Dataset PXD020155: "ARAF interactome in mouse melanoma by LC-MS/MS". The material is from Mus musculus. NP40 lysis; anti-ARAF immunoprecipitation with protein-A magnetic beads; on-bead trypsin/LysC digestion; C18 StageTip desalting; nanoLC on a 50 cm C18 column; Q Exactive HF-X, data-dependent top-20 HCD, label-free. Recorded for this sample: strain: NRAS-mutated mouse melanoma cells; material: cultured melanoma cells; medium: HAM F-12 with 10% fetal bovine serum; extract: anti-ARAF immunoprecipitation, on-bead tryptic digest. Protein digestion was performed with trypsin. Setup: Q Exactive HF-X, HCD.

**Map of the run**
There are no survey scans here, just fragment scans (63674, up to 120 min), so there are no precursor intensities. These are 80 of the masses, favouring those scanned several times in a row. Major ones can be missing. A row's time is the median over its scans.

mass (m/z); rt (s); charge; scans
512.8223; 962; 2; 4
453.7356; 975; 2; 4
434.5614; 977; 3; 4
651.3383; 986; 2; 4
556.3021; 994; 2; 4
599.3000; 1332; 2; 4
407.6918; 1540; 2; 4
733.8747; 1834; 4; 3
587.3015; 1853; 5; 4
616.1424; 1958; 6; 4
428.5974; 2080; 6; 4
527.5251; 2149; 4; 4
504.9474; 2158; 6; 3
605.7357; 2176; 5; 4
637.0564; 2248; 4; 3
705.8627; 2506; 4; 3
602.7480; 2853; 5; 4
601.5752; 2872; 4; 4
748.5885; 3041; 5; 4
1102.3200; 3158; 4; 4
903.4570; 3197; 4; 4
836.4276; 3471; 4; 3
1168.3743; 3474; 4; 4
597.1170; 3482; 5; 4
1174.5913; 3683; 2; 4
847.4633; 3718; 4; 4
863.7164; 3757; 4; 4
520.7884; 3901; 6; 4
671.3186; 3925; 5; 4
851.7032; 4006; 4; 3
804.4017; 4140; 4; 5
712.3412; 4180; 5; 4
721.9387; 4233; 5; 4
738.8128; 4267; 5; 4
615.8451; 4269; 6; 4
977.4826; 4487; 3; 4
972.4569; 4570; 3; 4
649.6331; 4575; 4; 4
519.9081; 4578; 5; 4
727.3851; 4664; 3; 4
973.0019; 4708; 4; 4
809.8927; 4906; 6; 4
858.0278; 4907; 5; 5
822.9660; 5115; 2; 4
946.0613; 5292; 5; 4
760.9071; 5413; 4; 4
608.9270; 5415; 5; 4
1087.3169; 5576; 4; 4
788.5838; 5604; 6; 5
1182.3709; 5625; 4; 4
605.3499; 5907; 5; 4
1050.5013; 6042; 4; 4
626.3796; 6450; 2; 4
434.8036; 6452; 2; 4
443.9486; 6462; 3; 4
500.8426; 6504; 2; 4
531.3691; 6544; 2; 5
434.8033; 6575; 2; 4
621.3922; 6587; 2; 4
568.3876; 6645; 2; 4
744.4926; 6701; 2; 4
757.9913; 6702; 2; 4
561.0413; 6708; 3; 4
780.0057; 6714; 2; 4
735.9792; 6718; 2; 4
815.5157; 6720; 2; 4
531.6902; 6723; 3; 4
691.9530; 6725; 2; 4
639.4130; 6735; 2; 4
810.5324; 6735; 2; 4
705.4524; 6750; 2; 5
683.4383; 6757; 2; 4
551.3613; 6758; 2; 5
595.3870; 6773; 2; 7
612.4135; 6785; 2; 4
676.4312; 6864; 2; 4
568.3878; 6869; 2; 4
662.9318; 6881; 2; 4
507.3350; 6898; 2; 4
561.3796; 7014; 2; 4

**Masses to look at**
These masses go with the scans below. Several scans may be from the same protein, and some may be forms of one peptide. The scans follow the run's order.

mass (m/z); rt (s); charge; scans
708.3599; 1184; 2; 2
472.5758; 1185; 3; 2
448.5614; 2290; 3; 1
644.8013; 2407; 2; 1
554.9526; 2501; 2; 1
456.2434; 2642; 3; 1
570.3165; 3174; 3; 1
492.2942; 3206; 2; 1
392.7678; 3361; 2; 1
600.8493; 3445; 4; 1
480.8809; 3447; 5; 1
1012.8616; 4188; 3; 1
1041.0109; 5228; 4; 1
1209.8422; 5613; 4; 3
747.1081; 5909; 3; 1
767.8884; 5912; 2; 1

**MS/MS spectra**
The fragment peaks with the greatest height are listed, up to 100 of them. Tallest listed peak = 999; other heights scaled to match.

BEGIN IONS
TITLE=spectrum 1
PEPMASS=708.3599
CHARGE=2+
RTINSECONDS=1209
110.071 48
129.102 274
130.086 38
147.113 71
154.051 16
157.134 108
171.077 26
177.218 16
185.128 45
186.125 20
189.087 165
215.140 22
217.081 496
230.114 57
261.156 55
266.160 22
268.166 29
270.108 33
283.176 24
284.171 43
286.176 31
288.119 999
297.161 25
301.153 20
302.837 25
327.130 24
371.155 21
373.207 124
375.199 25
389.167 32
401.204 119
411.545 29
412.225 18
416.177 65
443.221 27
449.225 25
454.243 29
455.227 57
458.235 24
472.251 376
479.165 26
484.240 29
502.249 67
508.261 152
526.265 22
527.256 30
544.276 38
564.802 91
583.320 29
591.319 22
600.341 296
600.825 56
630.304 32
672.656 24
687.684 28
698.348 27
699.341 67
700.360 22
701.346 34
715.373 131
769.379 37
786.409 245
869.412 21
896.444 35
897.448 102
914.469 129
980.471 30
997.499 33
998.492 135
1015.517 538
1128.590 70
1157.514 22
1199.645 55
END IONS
Fragment matches:
y1 +K: 147.113
y2 +N: 261.156
y3 +N: 375.199
y4 +P: 472.251
y5 +K: 600.341
y6 +D: 715.373
y7 +A: 786.409
y8 +Q: 914.469
y9 +T: 1015.517
y9(2+): 508.261
y10 +I: 1128.590
y10(2+): 564.802
y11 +A: 1199.645
b2 +SE: 217.081
b3 +A: 288.119
b4 +I: 401.204
b5 +T: 502.249
b6 +Q: 630.304
b7 +A: 701.346
y1-18: 129.102
y1-17: 130.086
y4-18: 454.243
y4-17: 455.227
y5-17: 583.320
y6-17: 698.348
y7-17: 769.379
y8-17: 897.448
y8-17(2+): 449.225
y9-18: 997.499
y9-17: 998.492
y11-18(2+): 591.319
b3-18: 270.108
b5-18: 484.240
a2: 189.087
a4: 373.207
internal AI-28: 157.134
internal AI: 185.128
internal IT: 215.140
internal TQ: 230.114
internal AIT-18: 268.166
internal AIT: 286.176
internal TQA: 301.153
internal TQAD: 416.177
internal QADK: 443.221
Top hit: SEAITQADKPNNK
Estimated confidence: 99%
From: Inhibitor of growth protein 1 (Ing1, Q9QXV3)

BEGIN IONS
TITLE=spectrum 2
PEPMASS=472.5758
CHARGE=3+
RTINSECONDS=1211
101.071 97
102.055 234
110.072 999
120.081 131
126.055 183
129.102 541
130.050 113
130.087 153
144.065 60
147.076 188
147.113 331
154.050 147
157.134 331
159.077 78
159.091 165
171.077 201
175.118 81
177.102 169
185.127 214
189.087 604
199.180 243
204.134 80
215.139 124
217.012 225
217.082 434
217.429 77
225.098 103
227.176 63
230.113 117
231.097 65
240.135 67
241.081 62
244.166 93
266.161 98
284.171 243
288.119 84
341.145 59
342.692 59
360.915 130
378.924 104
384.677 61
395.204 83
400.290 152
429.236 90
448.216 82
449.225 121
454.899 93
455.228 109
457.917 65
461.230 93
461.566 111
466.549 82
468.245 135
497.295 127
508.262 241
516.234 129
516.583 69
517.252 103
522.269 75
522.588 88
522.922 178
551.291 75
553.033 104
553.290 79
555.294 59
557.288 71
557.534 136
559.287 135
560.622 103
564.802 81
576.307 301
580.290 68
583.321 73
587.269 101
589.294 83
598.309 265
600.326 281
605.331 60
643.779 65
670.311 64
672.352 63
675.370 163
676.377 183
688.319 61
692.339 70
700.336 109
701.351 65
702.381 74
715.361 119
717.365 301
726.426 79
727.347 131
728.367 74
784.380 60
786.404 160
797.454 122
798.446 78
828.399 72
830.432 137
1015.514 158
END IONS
Same neutral mass as scan 1, at another charge and at about the same time. Recurring here: that scan's b3, b7, y1, y6, y7, y9, y9(2+) and y10(2+).
Fragment matches:
y1 +K: 147.113
y6: 715.361
y7 +A: 786.404
y9 +TQ: 1015.514
y9(2+): 508.262
y10(2+) +I: 564.802
y11(2+) +A: 600.326
b2 +SE: 217.082
b3 +A: 288.119
b7: 701.351
y1-18: 129.102
y1-17: 130.087
y4-17: 455.228
y5-17: 583.321
y8-17(2+): 449.225
a2: 189.087
immonium Q: 101.071
immonium E: 102.055
Top hit: SEAITQADKPNNK
Estimated confidence: 99%
From: Inhibitor of growth protein 1 (Ing1, Q9QXV3)

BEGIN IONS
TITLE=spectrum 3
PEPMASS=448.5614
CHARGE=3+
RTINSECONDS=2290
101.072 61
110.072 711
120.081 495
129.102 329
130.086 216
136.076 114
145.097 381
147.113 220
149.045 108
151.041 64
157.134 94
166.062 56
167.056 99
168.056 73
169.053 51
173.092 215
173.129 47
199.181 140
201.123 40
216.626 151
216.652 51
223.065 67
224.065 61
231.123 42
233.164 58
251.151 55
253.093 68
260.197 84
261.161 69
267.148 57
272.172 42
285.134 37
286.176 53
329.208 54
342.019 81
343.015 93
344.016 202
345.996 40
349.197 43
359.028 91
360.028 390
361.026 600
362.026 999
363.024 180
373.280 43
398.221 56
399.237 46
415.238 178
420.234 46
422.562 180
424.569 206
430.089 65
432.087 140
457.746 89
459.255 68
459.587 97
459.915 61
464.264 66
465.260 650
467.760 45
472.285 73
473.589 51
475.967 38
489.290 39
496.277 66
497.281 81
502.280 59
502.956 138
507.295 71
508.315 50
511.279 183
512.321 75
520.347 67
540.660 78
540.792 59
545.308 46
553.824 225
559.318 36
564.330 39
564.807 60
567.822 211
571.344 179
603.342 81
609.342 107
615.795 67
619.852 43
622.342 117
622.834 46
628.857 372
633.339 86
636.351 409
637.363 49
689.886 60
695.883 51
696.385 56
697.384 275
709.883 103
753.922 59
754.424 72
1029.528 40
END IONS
Fragment matches:
y2 +PR: 272.172
y4 +SL: 472.285
y5 +H: 609.342
y8(2+) +TGF: 457.746
y9 +D: 1029.528
y11(2+) +SN: 615.795
b2 +LS: 201.123
y7-18(2+): 398.221
a2: 173.129
immonium H: 110.072
immonium F: 120.081
Top hit: LSNDTGFHSLPR
Estimated confidence: 90%
From: NHS-like protein 1 (Nhsl1, Q8CAF4)

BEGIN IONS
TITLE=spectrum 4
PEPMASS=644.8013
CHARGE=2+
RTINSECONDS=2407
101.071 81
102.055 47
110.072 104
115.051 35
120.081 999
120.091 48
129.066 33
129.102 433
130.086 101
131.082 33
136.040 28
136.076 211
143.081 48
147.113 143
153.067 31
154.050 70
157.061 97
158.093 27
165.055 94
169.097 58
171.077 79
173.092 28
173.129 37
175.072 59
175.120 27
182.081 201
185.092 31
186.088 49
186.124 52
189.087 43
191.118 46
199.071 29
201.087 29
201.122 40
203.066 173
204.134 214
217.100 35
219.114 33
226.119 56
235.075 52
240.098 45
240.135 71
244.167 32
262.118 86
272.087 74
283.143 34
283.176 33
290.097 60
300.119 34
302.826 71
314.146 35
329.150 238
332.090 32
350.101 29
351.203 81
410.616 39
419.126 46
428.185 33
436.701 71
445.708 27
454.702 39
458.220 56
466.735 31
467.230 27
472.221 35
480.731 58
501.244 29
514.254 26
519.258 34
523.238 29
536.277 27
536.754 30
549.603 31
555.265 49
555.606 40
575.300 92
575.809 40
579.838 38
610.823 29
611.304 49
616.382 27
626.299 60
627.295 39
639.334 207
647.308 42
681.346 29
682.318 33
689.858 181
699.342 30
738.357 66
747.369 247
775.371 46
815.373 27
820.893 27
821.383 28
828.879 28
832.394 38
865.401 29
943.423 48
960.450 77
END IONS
Fragment matches: no ion series assigned
Top hit: no reliable match

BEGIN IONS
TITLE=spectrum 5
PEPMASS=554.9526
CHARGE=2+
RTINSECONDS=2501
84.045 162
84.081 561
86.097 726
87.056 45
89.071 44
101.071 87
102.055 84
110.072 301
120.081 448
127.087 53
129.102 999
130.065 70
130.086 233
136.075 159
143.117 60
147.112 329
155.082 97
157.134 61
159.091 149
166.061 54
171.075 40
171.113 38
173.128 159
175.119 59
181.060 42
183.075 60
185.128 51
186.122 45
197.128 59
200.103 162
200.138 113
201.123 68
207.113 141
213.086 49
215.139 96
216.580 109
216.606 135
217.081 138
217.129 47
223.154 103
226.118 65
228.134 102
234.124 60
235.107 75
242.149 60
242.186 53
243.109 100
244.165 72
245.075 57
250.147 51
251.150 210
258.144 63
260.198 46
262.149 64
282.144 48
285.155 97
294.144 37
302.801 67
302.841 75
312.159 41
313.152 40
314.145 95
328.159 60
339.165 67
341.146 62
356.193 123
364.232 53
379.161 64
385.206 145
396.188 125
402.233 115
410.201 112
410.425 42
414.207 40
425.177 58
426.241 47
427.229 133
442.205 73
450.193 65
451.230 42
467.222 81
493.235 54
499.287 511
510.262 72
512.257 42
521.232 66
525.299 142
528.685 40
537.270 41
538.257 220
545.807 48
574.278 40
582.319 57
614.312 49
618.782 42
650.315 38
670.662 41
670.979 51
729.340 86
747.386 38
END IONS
Fragment matches: no ion series assigned
Top hit: unidentified

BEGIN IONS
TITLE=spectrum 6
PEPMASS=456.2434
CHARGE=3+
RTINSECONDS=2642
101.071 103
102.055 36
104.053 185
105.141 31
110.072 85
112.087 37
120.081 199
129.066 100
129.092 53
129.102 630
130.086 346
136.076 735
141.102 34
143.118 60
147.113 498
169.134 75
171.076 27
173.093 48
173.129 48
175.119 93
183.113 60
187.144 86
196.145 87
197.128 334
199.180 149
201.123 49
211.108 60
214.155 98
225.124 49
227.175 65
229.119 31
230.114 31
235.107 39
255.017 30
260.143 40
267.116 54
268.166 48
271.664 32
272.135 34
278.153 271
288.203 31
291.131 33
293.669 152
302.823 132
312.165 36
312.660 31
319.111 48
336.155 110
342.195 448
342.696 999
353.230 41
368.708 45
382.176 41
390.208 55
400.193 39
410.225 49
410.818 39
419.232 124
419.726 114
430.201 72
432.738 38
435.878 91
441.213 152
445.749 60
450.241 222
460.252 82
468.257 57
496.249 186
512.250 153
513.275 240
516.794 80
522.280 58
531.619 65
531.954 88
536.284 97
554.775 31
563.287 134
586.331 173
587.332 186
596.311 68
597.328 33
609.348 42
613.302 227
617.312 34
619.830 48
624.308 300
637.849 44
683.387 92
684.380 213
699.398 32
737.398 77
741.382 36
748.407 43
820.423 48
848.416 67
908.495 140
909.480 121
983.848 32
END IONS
Fragment matches:
y1 +K: 147.113
y2 +M: 278.153
y3 +Y: 441.213
y4 +A: 512.250
y5 +T: 613.302
y9(2+): 563.287
y10(2+) +I: 619.830
b4: 513.275
y1-18: 129.102
y1-17: 130.086
y2-18: 260.143
y9-17(2+): 554.775
b2-17: 225.124
b4-17: 496.249
b5-17: 624.308
b5-18(2+): 312.165
b5-17(2+): 312.660
b6-17: 737.398
b6-18(2+): 368.708
b7-18(2+): 419.232
b7-17(2+): 419.726
b8-18: 908.495
b8-17: 909.480
b9-18(2+): 536.284
a1: 101.071
a2: 214.155
prec-18(3+): 450.241
internal TA: 173.093
internal ID-28: 201.123
internal ID: 229.119
internal AY: 235.107
internal DR: 272.135
internal TAY: 336.155
internal DRQ: 400.193
immonium M: 104.053
immonium R-17: 112.087
immonium Y: 136.076
Top hit: QIDRQLTAYMK
Estimated confidence: 99%
From: Cytoplasmic dynein 1 heavy chain 1 (Dync1h1, Q9JHU4)

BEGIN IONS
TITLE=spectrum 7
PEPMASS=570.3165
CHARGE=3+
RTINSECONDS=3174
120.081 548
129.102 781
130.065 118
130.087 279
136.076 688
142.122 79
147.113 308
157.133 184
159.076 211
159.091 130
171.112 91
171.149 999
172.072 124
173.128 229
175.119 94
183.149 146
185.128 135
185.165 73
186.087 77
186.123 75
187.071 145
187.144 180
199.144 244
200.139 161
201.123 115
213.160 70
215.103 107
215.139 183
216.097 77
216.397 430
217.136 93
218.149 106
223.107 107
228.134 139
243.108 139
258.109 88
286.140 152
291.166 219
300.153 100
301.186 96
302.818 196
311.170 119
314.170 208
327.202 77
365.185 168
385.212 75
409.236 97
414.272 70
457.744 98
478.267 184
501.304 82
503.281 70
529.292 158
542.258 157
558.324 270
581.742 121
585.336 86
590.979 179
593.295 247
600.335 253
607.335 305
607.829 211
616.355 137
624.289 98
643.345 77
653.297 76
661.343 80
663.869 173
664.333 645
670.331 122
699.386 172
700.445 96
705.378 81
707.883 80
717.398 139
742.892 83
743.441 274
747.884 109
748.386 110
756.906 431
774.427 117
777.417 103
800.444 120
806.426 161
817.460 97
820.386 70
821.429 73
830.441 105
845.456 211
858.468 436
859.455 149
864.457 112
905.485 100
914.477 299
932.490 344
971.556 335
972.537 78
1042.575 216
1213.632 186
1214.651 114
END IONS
Fragment matches:
y1 +R: 175.119
b2 +KG: 186.123
b6: 558.324
b8 +EI: 800.444
b9 +N: 914.477
b9(2+): 457.744
b12 +AVE: 1213.632
b12(2+): 607.335
b14(2+) +AI: 699.386
y9-17(2+): 503.281
b7-17: 670.331
Top hit: KGLSTAEINAVEAIHR
Estimated confidence: 50%
Also possible: something else, probability 50%
From: Suppressor of tumorigenicity 7 protein-like (St7l, Q8K4P7), if the peptide is right

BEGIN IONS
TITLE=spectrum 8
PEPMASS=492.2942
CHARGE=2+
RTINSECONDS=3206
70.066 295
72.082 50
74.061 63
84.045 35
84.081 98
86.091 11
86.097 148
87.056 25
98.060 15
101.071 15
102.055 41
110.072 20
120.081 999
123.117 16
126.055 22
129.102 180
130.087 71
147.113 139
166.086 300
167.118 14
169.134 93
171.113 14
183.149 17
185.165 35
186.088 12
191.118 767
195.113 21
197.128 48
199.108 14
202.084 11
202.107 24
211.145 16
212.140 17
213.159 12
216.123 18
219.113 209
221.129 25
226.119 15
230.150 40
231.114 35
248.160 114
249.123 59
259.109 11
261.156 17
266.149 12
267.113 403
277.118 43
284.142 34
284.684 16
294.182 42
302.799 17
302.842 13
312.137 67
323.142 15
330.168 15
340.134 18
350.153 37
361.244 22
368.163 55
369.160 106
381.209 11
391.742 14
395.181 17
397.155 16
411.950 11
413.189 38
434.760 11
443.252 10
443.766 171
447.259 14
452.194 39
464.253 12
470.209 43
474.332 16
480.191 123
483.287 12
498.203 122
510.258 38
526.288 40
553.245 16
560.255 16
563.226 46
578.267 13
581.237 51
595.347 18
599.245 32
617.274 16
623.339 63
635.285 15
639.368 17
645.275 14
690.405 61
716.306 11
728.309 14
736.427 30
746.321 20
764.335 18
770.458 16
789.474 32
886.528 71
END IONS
Fragment matches:
y1 +K: 147.113
y2 +T: 248.160
y3 +L: 361.244
y4 +I: 474.332
b4: 510.258
b5 +I: 623.339
b6 +L: 736.427
y1-18: 129.102
y1-17: 130.087
y2-18: 230.150
a5: 595.347
prec-18(2+): 483.287
immonium T: 74.061
immonium K-17: 84.081
immonium L/I: 86.097
immonium H: 110.072
Top hit: RCLHILTK
Estimated confidence: 90%
From: Coatomer subunit gamma-2 (Copg2, Q9QXK3)

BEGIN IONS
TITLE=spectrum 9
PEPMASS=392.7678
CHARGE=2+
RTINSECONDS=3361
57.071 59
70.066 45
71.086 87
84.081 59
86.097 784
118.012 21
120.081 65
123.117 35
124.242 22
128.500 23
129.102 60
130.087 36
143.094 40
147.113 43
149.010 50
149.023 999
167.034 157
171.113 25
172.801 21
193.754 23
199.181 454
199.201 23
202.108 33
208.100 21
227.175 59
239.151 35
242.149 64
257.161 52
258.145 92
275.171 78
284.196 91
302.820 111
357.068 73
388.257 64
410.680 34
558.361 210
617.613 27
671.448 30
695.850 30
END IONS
Fragment matches:
y1 +K: 147.113
y2 +Q: 275.171
y3 +L: 388.257
y5 +GL: 558.361
y6 +L: 671.448
b2 +LL: 227.175
b3 +G: 284.196
y1-18: 129.102
y1-17: 130.087
y2-18: 257.161
y2-17: 258.145
a2: 199.181
internal LG: 171.113
internal LQ: 242.149
immonium K-17: 84.081
immonium L/I: 86.097
Top hit: LLGLLQK
Estimated confidence: 45%
Also possible: LLGILQK, probability 45%
Leucine and isoleucine cannot be told apart here.
From: Sepiapterin reductase (Spr, Q64105)

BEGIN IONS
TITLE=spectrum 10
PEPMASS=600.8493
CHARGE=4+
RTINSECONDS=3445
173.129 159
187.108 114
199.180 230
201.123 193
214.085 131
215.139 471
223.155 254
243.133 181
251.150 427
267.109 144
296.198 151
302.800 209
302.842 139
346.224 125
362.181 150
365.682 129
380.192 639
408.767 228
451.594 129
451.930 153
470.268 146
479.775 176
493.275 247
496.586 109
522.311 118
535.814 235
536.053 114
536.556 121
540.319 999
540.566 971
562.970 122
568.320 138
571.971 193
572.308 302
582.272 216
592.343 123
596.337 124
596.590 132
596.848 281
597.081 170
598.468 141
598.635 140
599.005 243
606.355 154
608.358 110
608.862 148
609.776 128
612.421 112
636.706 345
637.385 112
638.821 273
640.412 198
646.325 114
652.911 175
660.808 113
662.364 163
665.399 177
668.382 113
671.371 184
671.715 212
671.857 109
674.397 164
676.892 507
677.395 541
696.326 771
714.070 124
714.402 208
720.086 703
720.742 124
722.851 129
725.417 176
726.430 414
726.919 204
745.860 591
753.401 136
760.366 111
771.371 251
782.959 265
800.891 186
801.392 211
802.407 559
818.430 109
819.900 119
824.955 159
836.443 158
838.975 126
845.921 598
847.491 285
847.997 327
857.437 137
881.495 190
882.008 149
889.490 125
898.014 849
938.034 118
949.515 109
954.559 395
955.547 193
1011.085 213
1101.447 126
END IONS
Fragment matches:
y7(2+): 408.767
y10(2+) +QRD: 608.358
y11(2+) +H: 676.892
y11(3+): 451.594
y12(2+) +V: 726.430
y13(2+) +L: 782.959
y13(3+): 522.311
y14(2+) +E: 847.491
y15(2+) +T: 898.014
y15(3+): 599.005
y16(2+) +I: 954.559
y16(3+): 636.706
y17(2+) +L: 1011.085
y17(3+): 674.397
y18(3+) +H: 720.086
b2 +LE: 243.133
b3 +H: 380.192
b4 +L: 493.275
b5 +I: 606.355
b7 +TE: 836.443
b18(3+): 714.402
y9-17(2+): 535.814
y11-17(2+): 668.382
y14-17(2+): 838.975
y15-17(2+): 889.490
b3-18: 362.181
b7-18: 818.430
a2: 215.139
prec-18(4+): 596.337
prec-17(4+): 596.590
y11(3+) iso1: 451.930
y10(2+) iso1: 608.862
y11(2+) iso1: 677.395
y14(2+) iso1: 847.997
Top hit: LEHLITELVHQRDVTRSLIK
Estimated confidence: 99%
From: Cytoplasmic dynein 1 heavy chain 1 (Dync1h1, Q9JHU4)

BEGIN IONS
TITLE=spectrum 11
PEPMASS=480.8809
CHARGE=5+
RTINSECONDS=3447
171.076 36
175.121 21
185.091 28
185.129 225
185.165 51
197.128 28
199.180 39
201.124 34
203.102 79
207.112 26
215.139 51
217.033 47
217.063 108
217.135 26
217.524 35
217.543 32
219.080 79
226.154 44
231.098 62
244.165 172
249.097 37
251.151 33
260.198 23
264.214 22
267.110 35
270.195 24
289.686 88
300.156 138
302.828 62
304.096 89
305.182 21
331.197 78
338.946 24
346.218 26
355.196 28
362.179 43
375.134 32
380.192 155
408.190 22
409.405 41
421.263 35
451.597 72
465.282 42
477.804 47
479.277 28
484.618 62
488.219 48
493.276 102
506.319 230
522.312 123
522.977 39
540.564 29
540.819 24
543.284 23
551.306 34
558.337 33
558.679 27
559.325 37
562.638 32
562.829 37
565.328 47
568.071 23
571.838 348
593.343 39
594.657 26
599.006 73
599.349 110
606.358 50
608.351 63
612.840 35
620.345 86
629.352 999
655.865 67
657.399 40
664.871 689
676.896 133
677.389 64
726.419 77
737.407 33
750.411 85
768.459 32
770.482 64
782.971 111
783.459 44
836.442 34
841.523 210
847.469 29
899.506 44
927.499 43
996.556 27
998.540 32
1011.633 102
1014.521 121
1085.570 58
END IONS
The same neutral mass as scan 10, at another charge and at about the same time. Recurring here: that scan's b7, y10(2+), y11(2+), y11(3+), y12(2+), y13(2+), y13(3+) and y15(3+).
Fragment matches:
y2 +IK: 260.198
y10(2+): 608.351
y11(2+) +H: 676.896
y11(3+): 451.597
y12(2+) +V: 726.419
y12(3+): 484.618
y13(2+) +L: 782.971
y13(3+): 522.312
y14(3+) +E: 565.328
y15(3+) +T: 599.006
b3 +LEH: 380.192
b4 +L: 493.276
b5 +I: 606.358
b7 +TE: 836.442
b10(2+) +LVH: 593.343
y10-18(2+): 599.349
b3-18: 362.179
a2: 215.139
a4: 465.282
Top hit: LEHLITELVHQRDVTRSLIK
Estimated confidence: 90%
From: Cytoplasmic dynein 1 heavy chain 1 (Dync1h1, Q9JHU4)
Probably mixed in: LADMGIAIRVASPK, 3+, precursor 481.28. Ions: b2 185.129, y2 244.165, b3 300.156, y3 331.197, b5 488.219, y6 657.399, y7 770.482, y8 841.523, y10 1011.633

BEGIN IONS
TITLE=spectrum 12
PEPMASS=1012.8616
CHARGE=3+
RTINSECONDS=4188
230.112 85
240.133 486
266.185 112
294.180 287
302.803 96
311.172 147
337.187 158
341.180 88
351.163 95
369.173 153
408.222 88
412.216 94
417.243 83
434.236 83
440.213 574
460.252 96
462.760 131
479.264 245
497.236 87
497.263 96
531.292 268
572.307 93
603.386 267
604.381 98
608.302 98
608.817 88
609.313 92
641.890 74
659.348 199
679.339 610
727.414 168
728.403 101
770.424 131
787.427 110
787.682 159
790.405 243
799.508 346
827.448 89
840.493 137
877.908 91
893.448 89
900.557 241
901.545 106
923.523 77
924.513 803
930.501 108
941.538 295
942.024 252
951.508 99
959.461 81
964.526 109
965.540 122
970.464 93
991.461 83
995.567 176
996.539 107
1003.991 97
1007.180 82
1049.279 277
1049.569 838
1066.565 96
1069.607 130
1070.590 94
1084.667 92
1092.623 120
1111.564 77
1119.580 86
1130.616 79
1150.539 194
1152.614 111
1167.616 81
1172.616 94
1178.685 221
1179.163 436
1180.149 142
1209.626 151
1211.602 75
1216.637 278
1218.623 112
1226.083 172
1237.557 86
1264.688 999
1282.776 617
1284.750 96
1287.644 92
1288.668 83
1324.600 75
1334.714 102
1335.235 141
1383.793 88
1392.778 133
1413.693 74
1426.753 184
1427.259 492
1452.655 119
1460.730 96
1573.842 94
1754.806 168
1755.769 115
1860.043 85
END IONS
Fragment matches:
y5: 603.386
y7 +PV: 799.508
y8 +T: 900.557
y10 +AL: 1084.667
y12 +PT: 1282.776
y12(2+): 641.890
b5: 572.307
b6 +S: 659.348
b11: 1150.539
b12 +S: 1237.557
b13 +S: 1324.600
b14 +Q: 1452.655
b17 +SNT: 1754.806
b17(2+): 877.908
b10-17: 970.464
prec-17(3+): 1007.180
Top hit: SQRVTSPSSGYSSQSNTPTALTPVPVFLK
Estimated confidence: 90%
From: NHS-like protein 1 (Nhsl1, Q8CAF4)

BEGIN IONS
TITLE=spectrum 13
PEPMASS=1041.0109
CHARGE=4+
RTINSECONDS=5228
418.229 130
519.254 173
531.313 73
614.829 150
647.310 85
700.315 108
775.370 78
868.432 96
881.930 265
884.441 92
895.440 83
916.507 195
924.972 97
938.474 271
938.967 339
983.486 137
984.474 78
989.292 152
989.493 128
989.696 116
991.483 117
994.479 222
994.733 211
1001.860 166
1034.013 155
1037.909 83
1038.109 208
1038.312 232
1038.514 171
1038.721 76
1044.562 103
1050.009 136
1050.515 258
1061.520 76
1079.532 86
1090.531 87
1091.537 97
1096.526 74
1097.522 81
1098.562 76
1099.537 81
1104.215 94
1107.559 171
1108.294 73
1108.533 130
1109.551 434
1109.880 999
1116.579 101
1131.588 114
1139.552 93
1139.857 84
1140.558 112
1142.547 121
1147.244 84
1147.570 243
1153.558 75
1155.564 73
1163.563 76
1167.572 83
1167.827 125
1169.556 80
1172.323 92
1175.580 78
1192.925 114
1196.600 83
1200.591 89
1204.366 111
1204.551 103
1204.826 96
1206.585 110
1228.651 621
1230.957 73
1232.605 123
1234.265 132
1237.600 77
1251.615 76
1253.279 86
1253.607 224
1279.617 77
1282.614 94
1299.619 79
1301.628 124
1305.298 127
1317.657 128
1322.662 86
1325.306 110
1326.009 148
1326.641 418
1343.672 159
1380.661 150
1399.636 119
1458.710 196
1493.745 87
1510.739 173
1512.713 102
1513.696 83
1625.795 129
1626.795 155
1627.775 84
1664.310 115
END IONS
Fragment matches:
y9: 1142.547
y10 +H: 1279.617
y11 +T: 1380.661
y12 +I: 1493.745
y17(2+): 983.486
y18(2+) +T: 1034.013
y24(3+): 884.441
y29(3+): 1098.562
y32(3+) +PFY: 1234.265
y33(3+) +G: 1253.279
b14: 1510.739
b19(2+): 991.483
b30(3+): 1061.520
b31(3+) +N: 1099.537
y21-18(2+): 1196.600
y24-17(2+): 1317.657
y33(3+) iso1: 1253.607
Top hit: STAGSGPFYLMRELPGSTELTGSTNLITHYNLEQAYNK
Estimated confidence: 90%
From: Mediator of RNA polymerase II transcription subunit 19 (Med19, Q8C1S0)

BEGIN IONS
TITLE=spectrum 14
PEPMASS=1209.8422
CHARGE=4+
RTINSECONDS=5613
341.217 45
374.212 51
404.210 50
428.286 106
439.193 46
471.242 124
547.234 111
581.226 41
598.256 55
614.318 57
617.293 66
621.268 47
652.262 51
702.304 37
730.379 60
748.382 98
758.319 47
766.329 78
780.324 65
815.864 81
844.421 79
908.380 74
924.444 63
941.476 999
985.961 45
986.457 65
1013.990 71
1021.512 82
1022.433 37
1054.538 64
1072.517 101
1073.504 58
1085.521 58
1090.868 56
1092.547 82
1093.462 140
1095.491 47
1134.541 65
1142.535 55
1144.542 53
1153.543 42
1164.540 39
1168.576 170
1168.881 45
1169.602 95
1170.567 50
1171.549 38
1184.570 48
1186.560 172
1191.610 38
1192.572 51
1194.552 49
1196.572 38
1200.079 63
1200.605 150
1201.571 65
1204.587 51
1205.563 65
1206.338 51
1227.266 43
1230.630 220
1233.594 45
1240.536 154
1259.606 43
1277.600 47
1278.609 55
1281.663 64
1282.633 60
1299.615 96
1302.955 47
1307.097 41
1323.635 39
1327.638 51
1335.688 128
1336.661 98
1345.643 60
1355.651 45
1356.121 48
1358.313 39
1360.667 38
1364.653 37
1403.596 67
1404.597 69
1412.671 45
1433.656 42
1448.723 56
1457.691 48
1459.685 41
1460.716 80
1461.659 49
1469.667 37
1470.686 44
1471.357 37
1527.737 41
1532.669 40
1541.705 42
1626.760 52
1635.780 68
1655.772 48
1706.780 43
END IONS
Fragment matches: no ion series assigned
Top hit: no confident match

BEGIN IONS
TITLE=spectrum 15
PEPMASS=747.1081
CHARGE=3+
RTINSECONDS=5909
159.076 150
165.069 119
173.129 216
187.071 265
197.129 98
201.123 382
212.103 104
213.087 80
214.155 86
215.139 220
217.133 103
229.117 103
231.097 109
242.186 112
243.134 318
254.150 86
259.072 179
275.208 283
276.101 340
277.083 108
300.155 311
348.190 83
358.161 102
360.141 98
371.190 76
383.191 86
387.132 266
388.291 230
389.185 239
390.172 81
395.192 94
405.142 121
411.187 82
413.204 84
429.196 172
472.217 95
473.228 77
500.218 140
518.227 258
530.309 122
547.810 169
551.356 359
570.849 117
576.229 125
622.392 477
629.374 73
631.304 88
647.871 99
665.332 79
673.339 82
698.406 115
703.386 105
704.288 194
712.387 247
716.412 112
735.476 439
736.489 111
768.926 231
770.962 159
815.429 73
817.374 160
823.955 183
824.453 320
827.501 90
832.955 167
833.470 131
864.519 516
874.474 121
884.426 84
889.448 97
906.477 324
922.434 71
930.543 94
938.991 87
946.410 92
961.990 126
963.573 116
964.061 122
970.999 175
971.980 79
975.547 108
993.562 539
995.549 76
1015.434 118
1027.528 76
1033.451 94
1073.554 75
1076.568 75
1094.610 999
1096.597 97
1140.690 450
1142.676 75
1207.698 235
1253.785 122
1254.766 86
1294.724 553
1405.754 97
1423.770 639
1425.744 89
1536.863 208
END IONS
Fragment matches:
y7: 930.543
y9 +PL: 1140.690
y9(2+): 570.849
y10 +L: 1253.785
y13(2+) +STV: 770.962
y14(2+) +I: 827.501
y17(2+) +SNA: 963.573
b2 +LS: 201.123
a2: 173.129
Top hit: LSLSNAISTVLPLTQLRWVK
Estimated confidence: 90%
From: Cytoplasmic dynein 1 heavy chain 1 (Dync1h1, Q9JHU4)
Probably mixed in: ADLEM(ox)QIESLTEELAYLKK, 3+, precursor 747.38. Ions: b2 187.071, y2 275.208, b3 300.155, y3 388.291, b4 429.196, y4 551.356, y5 622.392, b6 704.288, y6 735.476, b7 817.374, y7 864.519, y8 993.562, b9 1033.451, y9 1094.610, y10 1207.698, y11 1294.724, y12 1423.770

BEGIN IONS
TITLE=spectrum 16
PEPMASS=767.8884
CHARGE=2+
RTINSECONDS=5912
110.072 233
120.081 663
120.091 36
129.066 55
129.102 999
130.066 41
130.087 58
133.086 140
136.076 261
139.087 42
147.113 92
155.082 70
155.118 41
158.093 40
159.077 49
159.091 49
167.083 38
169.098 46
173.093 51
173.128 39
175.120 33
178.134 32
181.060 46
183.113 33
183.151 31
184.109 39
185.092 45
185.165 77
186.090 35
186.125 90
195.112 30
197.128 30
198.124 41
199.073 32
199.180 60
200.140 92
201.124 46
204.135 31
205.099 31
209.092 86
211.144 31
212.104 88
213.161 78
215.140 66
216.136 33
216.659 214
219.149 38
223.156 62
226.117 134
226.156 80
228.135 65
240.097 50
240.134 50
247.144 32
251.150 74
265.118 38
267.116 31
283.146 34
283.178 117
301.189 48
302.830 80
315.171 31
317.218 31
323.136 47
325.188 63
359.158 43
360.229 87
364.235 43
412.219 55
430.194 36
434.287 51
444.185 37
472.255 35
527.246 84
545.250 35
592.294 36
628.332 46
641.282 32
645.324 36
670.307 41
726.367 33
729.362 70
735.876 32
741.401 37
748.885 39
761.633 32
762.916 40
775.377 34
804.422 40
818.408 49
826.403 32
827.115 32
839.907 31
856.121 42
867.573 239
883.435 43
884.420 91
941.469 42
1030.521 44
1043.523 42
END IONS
Fragment matches: no ion series assigned
Top hit: none found

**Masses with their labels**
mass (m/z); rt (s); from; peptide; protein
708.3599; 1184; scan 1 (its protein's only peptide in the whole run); SEAITQADKPNNK; Ing1 (rests on one peptide)
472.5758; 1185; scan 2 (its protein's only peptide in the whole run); SEAITQADKPNNK; Ing1 (rests on one peptide)
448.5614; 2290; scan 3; LSNDTGFHSLPR; Nhsl1
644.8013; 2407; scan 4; not assigned; -
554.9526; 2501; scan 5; not assigned; -
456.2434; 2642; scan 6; QIDRQLTAYMK; Dync1h1
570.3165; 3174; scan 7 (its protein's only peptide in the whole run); KGLSTAEINAVEAIHR (only a guess); St7l, if the peptide is right (rests on one peptide)
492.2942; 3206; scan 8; RCLHILTK; Copg2
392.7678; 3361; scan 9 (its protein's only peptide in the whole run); LLGLLQK (I or L uncertain); Spr (rests on one peptide)
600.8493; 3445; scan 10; LEHLITELVHQRDVTRSLIK; Dync1h1
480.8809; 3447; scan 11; LEHLITELVHQRDVTRSLIK; Dync1h1
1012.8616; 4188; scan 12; SQRVTSPSSGYSSQSNTPTALTPVPVFLK; Nhsl1
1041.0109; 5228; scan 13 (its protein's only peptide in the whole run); STAGSGPFYLMRELPGSTELTGSTNLITHYNLEQAYNK; Med19 (rests on one peptide)
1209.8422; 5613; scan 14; not assigned; -
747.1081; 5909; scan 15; LSLSNAISTVLPLTQLRWVK; Dync1h1
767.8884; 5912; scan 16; not assigned; -

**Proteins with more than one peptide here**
- Scans 3 and 12: 2 peptides of NHS-like protein 1 (Nhsl1, Q8CAF4). These scans cover residues 320-331 and 836-864 of its 1587 residues.
- Scans 6, 10, 11 and 15: 3 peptides of Cytoplasmic dynein 1 heavy chain 1 (Dync1h1, Q9JHU4). These scans cover residues 651-661, 1806-1825 and 4573-4592 of its 4644 residues.